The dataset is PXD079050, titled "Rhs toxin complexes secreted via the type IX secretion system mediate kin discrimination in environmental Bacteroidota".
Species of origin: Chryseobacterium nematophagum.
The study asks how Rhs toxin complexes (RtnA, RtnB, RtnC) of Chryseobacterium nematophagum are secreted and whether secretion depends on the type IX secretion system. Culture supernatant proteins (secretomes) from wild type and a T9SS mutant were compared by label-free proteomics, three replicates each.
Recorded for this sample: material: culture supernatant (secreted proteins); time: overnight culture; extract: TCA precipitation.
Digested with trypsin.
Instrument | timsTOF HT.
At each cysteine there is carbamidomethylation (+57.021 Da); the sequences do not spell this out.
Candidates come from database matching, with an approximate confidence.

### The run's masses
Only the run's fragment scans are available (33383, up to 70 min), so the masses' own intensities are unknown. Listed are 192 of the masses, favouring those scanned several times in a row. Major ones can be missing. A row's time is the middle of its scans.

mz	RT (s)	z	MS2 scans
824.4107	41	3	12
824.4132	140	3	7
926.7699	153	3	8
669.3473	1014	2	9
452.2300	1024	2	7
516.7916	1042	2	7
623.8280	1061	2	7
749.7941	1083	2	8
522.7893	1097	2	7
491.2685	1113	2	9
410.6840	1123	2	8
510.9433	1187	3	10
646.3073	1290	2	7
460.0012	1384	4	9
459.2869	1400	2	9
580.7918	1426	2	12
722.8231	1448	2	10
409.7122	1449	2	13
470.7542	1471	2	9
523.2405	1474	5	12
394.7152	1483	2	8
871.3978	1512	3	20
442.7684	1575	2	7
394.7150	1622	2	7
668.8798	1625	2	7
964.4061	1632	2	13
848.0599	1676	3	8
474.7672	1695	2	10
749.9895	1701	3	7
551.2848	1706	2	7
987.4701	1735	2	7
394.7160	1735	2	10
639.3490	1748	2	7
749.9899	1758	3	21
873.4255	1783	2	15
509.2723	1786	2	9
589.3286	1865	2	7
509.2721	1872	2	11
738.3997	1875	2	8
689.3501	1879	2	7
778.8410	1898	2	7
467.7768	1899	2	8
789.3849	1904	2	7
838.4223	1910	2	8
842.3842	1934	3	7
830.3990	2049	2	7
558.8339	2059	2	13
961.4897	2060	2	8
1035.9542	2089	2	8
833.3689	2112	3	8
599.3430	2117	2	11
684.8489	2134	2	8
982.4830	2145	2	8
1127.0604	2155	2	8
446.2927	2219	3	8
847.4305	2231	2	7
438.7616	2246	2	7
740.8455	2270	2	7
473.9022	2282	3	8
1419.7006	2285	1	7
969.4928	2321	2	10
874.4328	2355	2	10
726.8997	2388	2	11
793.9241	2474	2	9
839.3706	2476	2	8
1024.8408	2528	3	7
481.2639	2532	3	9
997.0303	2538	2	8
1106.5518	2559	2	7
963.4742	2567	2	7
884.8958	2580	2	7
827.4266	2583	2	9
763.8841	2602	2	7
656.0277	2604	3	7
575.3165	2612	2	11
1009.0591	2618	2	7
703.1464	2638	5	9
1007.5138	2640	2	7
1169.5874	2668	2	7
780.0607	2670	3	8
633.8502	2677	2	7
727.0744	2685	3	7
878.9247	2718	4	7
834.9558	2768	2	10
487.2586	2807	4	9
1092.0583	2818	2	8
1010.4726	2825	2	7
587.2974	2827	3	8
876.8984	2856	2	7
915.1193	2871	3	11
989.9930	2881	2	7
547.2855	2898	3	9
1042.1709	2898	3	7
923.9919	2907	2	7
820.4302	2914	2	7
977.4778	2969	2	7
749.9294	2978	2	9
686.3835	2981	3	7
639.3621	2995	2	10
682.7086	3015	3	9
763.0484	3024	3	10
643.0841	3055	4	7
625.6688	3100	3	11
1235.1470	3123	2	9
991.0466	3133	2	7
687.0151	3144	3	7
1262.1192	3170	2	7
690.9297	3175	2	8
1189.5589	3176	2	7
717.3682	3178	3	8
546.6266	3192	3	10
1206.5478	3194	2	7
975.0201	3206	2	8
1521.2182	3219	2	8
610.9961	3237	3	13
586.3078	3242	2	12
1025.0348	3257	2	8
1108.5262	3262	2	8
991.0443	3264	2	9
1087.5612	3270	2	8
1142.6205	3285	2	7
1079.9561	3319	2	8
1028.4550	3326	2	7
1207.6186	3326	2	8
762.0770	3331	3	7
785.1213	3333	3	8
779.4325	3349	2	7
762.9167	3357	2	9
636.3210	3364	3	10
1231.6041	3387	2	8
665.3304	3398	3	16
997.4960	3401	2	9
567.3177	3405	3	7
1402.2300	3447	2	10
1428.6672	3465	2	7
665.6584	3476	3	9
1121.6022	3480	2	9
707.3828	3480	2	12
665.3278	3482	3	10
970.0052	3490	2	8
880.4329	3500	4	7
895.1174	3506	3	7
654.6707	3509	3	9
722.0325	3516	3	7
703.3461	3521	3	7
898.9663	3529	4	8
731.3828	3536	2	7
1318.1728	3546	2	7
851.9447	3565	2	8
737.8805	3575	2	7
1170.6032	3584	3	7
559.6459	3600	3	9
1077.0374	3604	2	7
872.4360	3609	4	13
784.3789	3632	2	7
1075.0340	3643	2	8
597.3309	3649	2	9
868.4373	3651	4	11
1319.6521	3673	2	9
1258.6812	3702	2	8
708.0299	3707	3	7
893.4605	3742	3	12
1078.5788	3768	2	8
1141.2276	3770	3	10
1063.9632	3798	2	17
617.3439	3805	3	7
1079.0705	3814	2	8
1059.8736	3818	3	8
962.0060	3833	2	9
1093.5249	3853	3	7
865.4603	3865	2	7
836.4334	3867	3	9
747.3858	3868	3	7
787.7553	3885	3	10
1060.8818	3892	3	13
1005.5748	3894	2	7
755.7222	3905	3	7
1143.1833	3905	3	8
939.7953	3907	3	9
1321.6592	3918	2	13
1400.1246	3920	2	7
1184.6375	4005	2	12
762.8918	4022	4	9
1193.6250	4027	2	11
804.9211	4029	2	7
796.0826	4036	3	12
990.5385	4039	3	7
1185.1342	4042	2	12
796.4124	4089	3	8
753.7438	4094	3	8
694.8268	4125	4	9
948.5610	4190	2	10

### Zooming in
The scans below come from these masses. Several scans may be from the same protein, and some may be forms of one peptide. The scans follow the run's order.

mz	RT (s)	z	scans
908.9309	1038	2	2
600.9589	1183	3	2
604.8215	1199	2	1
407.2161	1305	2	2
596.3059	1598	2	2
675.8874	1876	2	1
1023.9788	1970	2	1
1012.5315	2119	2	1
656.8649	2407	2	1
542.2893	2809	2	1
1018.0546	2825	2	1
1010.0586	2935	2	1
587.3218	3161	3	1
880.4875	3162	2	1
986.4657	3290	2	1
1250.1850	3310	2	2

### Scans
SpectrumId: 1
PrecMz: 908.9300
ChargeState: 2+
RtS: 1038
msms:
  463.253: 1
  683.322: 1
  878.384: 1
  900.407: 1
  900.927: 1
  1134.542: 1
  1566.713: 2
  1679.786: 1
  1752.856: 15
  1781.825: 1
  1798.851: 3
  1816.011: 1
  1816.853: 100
Top hit: HLGM(+15.99)IDKQGNEDTQSK - probable
Source protein: SRPBCC domain-containing protein (D1632_12785, A0A3M7L8Y8)
Assignments: 463.253 is y4, 878.384 is y8, 1134.542 is y10, 1566.713 is y14, 1679.786 is y15, 683.322 is b6, 1816.853 is prec

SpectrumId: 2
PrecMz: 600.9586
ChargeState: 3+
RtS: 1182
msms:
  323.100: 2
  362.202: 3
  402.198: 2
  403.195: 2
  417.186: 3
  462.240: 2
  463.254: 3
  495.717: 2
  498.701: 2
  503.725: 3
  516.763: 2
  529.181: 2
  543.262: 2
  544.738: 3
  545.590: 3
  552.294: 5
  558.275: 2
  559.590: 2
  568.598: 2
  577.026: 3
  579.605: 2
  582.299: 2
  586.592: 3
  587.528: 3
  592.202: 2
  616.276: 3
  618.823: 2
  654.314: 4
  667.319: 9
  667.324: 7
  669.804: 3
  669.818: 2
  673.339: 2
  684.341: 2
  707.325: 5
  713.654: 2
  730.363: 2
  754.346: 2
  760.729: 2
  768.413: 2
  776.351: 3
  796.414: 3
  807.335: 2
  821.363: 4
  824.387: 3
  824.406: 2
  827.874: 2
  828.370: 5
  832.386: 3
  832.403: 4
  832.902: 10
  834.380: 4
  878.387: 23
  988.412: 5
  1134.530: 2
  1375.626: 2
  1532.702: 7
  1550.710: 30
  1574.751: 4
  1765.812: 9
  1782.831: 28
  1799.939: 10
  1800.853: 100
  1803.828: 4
Against scan 1, this peptide measures about 15.99 Da lighter. Shared peaks include that scan's y4, y8 and y10. Moved by the same mass: that scan's b6 to 667.324, y14 to 1550.710.
Top hit: HLGMIDKQGNEDTQSK - secure
Source protein: SRPBCC domain-containing protein (D1632_12785, A0A3M7L8Y8)
Assignments: 362.202 is y3, 463.254 is y4, 707.325 is y6, 821.363 is y7, 878.387 is y8, 503.725 is y9++, 1134.530 is y10, 1550.710 is y14, 832.403 is y15++, 552.294 is b5, 667.324 is b6, 462.240 is b8++, 669.804 is b12++, 827.874 is b15++, 616.276 is y11-H2O++, 1532.702 is y14-H2O, 1800.853 is prec

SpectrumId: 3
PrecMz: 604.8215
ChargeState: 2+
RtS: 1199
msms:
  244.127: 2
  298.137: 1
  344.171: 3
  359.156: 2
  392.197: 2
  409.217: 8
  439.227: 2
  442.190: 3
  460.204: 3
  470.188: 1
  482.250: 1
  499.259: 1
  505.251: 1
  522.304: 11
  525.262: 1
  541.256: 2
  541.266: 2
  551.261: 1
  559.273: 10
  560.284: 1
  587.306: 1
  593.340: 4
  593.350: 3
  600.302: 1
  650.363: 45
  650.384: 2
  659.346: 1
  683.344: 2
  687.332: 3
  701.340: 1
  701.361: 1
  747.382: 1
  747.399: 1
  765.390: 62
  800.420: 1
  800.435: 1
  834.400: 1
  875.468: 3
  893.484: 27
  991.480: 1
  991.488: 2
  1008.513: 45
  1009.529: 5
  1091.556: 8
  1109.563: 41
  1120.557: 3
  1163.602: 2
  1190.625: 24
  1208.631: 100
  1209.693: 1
Top hit: VTDKDGAIYAR - secure
Source protein: Pyridoxal-phosphate dependent enzyme (D1631_07835, A0A3M7TI18)
Assignments: 409.217 is y3, 522.304 is y4, 593.340 is y5, 650.363 is y6, 765.390 is y7, 893.484 is y8, 1008.513 is y9, 1109.563 is y10, 559.273 is b5, 687.332 is b7, 344.171 is b7++, 800.420 is b8, 482.250 is b9++, 392.197 is y3-NH3, 747.382 is y7-H2O, 875.468 is y8-H2O, 991.488 is y9-NH3, 1091.556 is y10-H2O, 298.137 is b3-H2O, 541.266 is b5-H2O, 1208.631 is prec, 359.156 is int DKD, 460.204 is int TDKD

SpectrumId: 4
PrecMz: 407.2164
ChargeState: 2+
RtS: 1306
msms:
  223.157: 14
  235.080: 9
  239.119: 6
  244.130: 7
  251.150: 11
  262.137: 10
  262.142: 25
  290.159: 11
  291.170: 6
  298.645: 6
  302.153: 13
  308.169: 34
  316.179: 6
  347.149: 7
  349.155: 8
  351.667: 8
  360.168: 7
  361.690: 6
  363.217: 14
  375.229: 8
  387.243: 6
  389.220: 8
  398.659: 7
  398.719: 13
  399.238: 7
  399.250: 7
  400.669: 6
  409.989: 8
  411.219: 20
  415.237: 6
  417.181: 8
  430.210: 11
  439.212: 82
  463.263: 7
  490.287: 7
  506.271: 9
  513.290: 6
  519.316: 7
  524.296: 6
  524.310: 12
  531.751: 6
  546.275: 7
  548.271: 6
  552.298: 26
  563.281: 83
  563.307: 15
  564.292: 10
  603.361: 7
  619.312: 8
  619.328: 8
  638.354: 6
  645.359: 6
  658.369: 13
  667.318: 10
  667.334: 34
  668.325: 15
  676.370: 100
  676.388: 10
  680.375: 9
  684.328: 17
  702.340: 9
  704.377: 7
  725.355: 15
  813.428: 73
Against scan 2, this peptide measures about 987.44 Da lighter. The peaks in common include that scan's b5 and b6. Shifted by that mass: that scan's y14 to 563.281 (y5 here).
Top hit: HLGMIDK - secure
Source protein: SRPBCC domain-containing protein (D1632_12785, A0A3M7L8Y8)
Assignments: 262.142 is y2, 375.229 is y3, 506.271 is y4, 563.281 is y5, 676.370 is y6, 251.150 is b2, 308.169 is b3, 439.212 is b4, 552.298 is b5, 667.318 is b6, 244.130 is y2-H2O, 658.369 is y6-H2O, 290.159 is b3-H2O, 223.157 is a2, 411.219 is a4, 813.428 is prec, 302.153 is int LGM, 415.237 is int LGMI, 417.181 is int GMID

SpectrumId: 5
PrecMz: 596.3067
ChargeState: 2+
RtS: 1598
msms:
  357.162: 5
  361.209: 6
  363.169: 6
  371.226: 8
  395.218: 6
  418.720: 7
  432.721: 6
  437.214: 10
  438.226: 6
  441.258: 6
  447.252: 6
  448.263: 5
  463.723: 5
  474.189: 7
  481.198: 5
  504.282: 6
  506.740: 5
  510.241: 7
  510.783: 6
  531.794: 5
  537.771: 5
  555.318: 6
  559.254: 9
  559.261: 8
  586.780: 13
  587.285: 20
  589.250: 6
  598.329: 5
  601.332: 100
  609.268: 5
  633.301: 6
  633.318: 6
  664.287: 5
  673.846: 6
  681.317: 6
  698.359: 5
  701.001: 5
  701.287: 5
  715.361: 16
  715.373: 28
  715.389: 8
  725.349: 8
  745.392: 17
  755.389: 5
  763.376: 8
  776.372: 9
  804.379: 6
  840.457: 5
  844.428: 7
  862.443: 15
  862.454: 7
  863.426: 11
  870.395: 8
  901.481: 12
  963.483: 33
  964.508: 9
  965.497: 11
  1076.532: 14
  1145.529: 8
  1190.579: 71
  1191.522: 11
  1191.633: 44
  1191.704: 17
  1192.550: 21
Top hit: VETFNPGNSVK - secure
Source protein: Pyridoxal-phosphate dependent enzyme (D1631_07835, A0A3M7TI18)
Assignments: 447.252 is y4, 504.282 is y5, 601.332 is y6, 715.373 is y7, 862.443 is y8, 963.483 is y9, 698.359 is y7-NH3, 844.428 is y8-H2O, 537.771 is y10-H2O++, 363.169 is int TFN

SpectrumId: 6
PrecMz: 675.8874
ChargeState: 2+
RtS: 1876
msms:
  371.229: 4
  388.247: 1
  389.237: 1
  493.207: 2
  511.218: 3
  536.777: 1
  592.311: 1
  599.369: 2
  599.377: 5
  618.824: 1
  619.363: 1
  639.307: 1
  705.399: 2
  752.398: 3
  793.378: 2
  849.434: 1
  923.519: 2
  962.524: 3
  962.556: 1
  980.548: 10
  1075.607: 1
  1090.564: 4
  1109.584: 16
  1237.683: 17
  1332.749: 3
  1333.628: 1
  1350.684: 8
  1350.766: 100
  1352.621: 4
Top hit: no confident match

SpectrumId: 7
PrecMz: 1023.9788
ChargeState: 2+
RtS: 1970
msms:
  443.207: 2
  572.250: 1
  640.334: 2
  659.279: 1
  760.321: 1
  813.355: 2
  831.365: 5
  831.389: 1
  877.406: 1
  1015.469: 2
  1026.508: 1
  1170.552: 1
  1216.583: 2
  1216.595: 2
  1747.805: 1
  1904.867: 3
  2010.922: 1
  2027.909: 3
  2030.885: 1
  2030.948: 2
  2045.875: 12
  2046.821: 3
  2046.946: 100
Top hit: AAHYESTAPEIWEQTEGK - probable
Source protein: Pyridoxal-phosphate dependent enzyme (D1631_07835, A0A3M7TI18)
Assignments: 877.406 is y7, 1216.583 is y10, 1904.867 is y16, 443.207 is b4, 572.250 is b5, 659.279 is b6, 760.321 is b7, 831.365 is b8, 1170.552 is b11, 813.355 is b8-H2O, 1015.469 is prec-NH3++, 2046.946 is prec

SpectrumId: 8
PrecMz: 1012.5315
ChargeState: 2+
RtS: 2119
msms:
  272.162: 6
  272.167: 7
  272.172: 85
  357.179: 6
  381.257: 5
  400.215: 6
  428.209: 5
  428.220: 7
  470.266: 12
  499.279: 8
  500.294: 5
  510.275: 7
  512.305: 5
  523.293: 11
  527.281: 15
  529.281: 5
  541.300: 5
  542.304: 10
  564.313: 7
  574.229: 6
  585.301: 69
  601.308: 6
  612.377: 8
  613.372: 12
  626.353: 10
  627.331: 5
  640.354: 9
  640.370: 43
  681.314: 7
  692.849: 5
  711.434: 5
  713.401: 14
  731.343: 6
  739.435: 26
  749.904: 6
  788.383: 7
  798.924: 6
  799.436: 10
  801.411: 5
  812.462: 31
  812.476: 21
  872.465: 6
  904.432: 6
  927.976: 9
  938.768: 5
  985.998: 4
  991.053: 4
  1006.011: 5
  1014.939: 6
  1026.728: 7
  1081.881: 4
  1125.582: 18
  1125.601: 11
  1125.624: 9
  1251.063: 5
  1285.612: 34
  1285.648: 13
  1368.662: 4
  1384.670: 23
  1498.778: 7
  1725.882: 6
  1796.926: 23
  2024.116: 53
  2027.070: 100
Top hit: AVGAEVIVCPTDVKPTDPR - secure
Source protein: Pyridoxal-phosphate dependent enzyme (D1631_07835, A0A3M7TI18)
Assignments: 272.172 is y2, 585.301 is y5, 713.401 is y6, 812.462 is y7, 1125.582 is y10, 1285.612 is y11, 1384.670 is y12, 692.849 is y12++, 798.924 is y14++, 1725.882 is y15, 1796.926 is y16, 428.209 is b5, 527.281 is b6, 640.370 is b7, 739.435 is b8, 357.179 is int VGAE, 541.300 is int PTDVK

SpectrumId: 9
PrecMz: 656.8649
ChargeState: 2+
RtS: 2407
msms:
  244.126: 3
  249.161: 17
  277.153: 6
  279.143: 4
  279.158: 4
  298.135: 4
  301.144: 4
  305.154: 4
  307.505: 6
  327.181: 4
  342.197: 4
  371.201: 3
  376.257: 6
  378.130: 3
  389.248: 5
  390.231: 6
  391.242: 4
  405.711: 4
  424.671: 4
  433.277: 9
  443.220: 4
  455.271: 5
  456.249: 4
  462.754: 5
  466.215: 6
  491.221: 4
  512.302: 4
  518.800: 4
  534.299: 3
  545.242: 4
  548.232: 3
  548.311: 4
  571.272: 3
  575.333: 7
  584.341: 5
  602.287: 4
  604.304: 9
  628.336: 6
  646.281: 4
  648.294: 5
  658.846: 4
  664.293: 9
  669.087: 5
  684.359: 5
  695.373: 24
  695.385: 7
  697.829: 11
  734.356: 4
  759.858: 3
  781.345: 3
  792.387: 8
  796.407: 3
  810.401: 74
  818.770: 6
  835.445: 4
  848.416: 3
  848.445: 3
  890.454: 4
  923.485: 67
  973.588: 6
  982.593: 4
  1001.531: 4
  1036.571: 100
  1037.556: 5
Top hit: YILIDFDGKTK - secure
Source protein: SRPBCC domain-containing protein (D1632_12785, A0A3M7L8Y8)
Assignments: 376.257 is y3, 433.277 is y4, 548.311 is y5, 695.373 is y6, 810.401 is y7, 405.711 is y7++, 923.485 is y8, 1036.571 is y9, 575.333 is y10++, 277.153 is b2, 792.387 is y7-H2O, 249.161 is a2, 378.130 is int DFD

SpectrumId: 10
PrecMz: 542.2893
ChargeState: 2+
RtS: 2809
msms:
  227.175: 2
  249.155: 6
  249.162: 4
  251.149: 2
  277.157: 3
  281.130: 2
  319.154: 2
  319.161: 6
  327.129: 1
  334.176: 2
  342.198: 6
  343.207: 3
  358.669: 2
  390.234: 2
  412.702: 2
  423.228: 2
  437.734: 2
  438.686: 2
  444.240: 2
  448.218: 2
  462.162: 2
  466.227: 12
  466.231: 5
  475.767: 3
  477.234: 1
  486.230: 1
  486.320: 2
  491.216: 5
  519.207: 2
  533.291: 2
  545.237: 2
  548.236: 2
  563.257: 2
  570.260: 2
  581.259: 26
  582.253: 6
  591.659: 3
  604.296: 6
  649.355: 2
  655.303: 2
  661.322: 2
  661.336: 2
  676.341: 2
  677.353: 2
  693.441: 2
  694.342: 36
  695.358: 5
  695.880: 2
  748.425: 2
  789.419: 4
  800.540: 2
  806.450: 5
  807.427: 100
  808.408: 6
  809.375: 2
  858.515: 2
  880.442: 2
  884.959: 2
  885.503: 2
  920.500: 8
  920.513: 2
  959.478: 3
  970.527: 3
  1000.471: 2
Against scan 9, the neutral mass is about 229.15 Da lighter. The peaks in common include scan 9's b2. Moved by the same mass: that scan's y5 to 319.161 (y3 here), y6 to 466.231 (y4 here), y7 to 581.259 (y5 here), y8 to 694.342 (y6 here), y9 to 807.427 (y7 here).
Top hit: YILIDFDGK - secure
Source protein: SRPBCC domain-containing protein (D1632_12785, A0A3M7L8Y8)
Assignments: 319.161 is y3, 466.231 is y4, 581.259 is y5, 694.342 is y6, 807.427 is y7, 920.513 is y8, 277.157 is b2, 390.234 is b3, 880.442 is b7, 448.218 is y4-H2O, 676.341 is y6-H2O, 789.419 is y7-H2O, 249.162 is a2, 533.291 is prec-H2O++, 227.175 is int IL, 491.216 is int IDFD

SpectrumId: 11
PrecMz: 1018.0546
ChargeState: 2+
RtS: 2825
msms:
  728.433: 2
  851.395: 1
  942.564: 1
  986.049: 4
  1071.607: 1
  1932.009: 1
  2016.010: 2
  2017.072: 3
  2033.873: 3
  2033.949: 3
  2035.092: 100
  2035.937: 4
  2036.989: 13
Top hit: M(+15.99)KYANNILETIGNTPLVK - uncertain
Source protein: Pyridoxal-phosphate dependent enzyme (D1631_07835, A0A3M7TI18), if the peptide is right
Assignments: 728.433 is y7, 942.564 is y9, 1071.607 is y10, 851.395 is b7, 986.049 is prec-CH4SO++, 2035.092 is prec

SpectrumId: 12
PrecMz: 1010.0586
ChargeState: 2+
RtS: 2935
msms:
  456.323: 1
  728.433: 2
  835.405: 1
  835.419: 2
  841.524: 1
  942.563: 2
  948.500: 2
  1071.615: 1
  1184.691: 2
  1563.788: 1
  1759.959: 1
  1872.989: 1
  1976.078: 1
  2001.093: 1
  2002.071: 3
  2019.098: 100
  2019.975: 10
Top hit: MKYANNILETIGNTPLVK - probable
Source protein: Pyridoxal-phosphate dependent enzyme (D1631_07835, A0A3M7TI18)
Assignments: 456.323 is y4, 728.433 is y7, 841.524 is y8, 942.563 is y9, 1071.615 is y10, 1184.691 is y11, 1759.959 is y16, 835.419 is b7, 948.500 is b8, 1563.788 is b14, 1872.989 is b17, 2019.098 is prec

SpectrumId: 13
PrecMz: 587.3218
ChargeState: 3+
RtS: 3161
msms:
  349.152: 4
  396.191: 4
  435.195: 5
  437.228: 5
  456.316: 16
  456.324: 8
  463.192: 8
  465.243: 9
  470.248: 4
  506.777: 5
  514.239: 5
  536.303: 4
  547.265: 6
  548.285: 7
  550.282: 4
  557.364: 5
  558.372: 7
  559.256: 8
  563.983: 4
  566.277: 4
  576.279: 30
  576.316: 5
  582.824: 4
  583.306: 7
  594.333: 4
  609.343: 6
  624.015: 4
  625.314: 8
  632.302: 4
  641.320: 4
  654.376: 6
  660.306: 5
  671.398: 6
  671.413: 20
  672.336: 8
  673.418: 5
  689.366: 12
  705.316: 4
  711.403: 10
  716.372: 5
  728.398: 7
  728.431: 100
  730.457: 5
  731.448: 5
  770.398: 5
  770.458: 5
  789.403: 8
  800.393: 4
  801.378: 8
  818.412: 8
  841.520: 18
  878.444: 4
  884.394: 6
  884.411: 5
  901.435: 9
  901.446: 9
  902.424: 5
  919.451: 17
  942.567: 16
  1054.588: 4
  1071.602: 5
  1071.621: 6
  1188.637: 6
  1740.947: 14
Relative to scan 12, the neutral mass is about 259.16 Da lighter. Recurring here: that scan's y4, y7, y8, y9 and y10.
Top hit: YANNILETIGNTPLVK - secure
Source protein: Pyridoxal-phosphate dependent enzyme (D1631_07835, A0A3M7TI18)
Assignments: 456.316 is y4, 557.364 is y5, 671.413 is y6, 728.431 is y7, 841.520 is y8, 942.567 is y9, 1071.602 is y10, 536.303 is y10++, 349.152 is b3, 463.192 is b4, 576.279 is b5, 689.366 is b6, 818.412 is b7, 919.451 is b8, 654.376 is y6-NH3, 711.403 is y7-NH3, 1054.588 is y10-NH3, 559.256 is b5-NH3, 672.336 is b6-NH3, 800.393 is b7-H2O, 801.378 is b7-NH3, 901.446 is b8-H2O, 902.424 is b8-NH3, 548.285 is a5

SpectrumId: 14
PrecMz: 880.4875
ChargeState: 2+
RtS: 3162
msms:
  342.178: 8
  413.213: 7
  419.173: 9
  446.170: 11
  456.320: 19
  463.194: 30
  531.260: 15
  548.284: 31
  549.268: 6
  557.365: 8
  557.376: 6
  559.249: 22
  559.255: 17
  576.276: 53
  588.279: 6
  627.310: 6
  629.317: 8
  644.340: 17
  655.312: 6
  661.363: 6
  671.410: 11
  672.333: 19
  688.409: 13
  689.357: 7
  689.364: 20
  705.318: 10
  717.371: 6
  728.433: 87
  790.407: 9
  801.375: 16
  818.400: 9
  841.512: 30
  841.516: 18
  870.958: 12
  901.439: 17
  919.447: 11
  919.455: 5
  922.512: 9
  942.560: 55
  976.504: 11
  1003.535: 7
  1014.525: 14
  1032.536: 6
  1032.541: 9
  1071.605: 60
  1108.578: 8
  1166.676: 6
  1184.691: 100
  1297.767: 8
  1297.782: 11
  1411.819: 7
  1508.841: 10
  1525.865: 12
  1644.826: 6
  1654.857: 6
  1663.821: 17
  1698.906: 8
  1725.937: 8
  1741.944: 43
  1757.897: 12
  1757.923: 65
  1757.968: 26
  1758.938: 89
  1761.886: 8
Same neutral mass as scan 13, in a different charge state and at about the same time. The peaks in common include that scan's b8, y4, y5, y6, y7, y8, y9 and y10.
Top hit: YANNILETIGNTPLVK - secure
Source protein: Pyridoxal-phosphate dependent enzyme (D1631_07835, A0A3M7TI18)
Assignments: 456.320 is y4, 557.365 is y5, 671.410 is y6, 728.433 is y7, 841.512 is y8, 942.560 is y9, 1071.605 is y10, 1184.691 is y11, 1297.767 is y12, 1411.819 is y13, 1525.865 is y14, 463.194 is b4, 576.276 is b5, 689.364 is b6, 818.400 is b7, 919.455 is b8, 1032.536 is b9, 1166.676 is y11-H2O, 1508.841 is y14-NH3, 446.170 is b4-NH3, 559.249 is b5-NH3, 672.333 is b6-NH3, 801.375 is b7-NH3, 901.439 is b8-H2O, 1014.525 is b9-H2O, 548.284 is a5, 661.363 is a6, 790.407 is a7, 342.178 is int NNI, 413.213 is int ANNI

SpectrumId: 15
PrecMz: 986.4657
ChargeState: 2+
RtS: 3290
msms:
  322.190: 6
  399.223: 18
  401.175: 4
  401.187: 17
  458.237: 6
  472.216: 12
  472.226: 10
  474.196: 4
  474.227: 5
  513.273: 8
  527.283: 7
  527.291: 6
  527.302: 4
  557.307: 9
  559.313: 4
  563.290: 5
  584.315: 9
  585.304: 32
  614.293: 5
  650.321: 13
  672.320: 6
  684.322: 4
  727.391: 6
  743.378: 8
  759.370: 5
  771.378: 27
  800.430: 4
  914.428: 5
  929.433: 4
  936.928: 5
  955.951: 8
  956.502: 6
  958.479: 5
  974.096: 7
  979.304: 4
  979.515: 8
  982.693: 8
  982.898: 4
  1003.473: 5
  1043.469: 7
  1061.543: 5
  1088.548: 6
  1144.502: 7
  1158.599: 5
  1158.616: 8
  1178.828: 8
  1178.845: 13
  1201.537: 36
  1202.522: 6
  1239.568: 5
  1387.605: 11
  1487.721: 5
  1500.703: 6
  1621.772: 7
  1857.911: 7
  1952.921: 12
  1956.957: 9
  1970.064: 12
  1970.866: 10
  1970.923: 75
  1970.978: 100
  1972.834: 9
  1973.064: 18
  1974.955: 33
Top hit: VWDALWGTETYSEWTK - secure
Source protein: SRPBCC domain-containing protein (D1632_12785, A0A3M7L8Y8)
Assignments: 563.290 is y4, 650.321 is y5, 914.428 is y7, 1043.469 is y8, 1144.502 is y9, 1201.537 is y10, 1387.605 is y11, 1500.703 is y12, 936.928 is y15++, 401.187 is b3, 472.216 is b4, 585.304 is b5, 771.378 is b6, 929.433 is b8, 557.307 is a5, 458.237 is int LWGT, 474.196 is int WGTE

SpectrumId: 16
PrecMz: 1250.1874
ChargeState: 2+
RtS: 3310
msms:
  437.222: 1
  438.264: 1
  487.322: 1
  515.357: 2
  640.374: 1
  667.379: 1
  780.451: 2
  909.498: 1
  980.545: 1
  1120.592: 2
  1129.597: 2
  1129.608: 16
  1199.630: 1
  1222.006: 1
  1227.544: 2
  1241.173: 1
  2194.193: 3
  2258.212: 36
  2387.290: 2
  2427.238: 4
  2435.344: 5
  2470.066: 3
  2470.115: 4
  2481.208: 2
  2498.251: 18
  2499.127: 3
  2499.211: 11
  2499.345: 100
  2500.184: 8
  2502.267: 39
Top hit: LQPGGTIIEGTSGNTGM(+15.99)GLALAAIIK - uncertain
Source protein: Pyridoxal-phosphate dependent enzyme (D1631_07835, A0A3M7TI18), if the peptide is right
Assignments: 515.357 is y5, 2258.212 is y24, 1129.608 is y24++, 667.379 is b7, 909.498 is b9, 1241.173 is prec-H2O++, 2499.345 is prec

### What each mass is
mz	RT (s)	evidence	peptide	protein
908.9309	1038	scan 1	HLGM(+15.99)IDKQGNEDTQSK	SRPBCC domain-containing protein (A0A3M7L8Y8)
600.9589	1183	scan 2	HLGMIDKQGNEDTQSK	SRPBCC domain-containing protein (A0A3M7L8Y8)
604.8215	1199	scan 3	VTDKDGAIYAR	Pyridoxal-phosphate dependent enzyme (A0A3M7TI18)
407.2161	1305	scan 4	HLGMIDK	SRPBCC domain-containing protein (A0A3M7L8Y8)
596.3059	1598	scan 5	VETFNPGNSVK	Pyridoxal-phosphate dependent enzyme (A0A3M7TI18)
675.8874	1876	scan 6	no label	-
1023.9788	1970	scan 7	AAHYESTAPEIWEQTEGK	Pyridoxal-phosphate dependent enzyme (A0A3M7TI18)
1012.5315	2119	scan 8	AVGAEVIVCPTDVKPTDPR	Pyridoxal-phosphate dependent enzyme (A0A3M7TI18)
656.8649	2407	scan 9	YILIDFDGKTK	SRPBCC domain-containing protein (A0A3M7L8Y8)
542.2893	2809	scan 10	YILIDFDGK	SRPBCC domain-containing protein (A0A3M7L8Y8)
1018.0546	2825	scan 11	M(+15.99)KYANNILETIGNTPLVK (uncertain)	Pyridoxal-phosphate dependent enzyme (A0A3M7TI18), if the peptide is right
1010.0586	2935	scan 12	MKYANNILETIGNTPLVK	Pyridoxal-phosphate dependent enzyme (A0A3M7TI18)
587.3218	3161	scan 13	YANNILETIGNTPLVK	Pyridoxal-phosphate dependent enzyme (A0A3M7TI18)
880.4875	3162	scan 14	YANNILETIGNTPLVK	Pyridoxal-phosphate dependent enzyme (A0A3M7TI18)
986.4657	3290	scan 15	VWDALWGTETYSEWTK	SRPBCC domain-containing protein (A0A3M7L8Y8)
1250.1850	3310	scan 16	LQPGGTIIEGTSGNTGM(+15.99)GLALAAIIK (uncertain)	Pyridoxal-phosphate dependent enzyme (A0A3M7TI18), if the peptide is right

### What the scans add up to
- Scans 1, 2, 4, 9, 10 and 15: 5 peptides of SRPBCC domain-containing protein (D1632_12785, A0A3M7L8Y8). These scans cover residues 17-32, 77-92 and 104-114 of its 147 residues.
- Scans 3, 5, 7, 8, 12, 13 and 14: 6 peptides of Pyridoxal-phosphate dependent enzyme (D1631_07835, A0A3M7TI18). These scans cover residues 1-18, 35-45, 109-127, 156-173 and 255-265 of its 327 residues. Scans 11 and 16 may belong here too.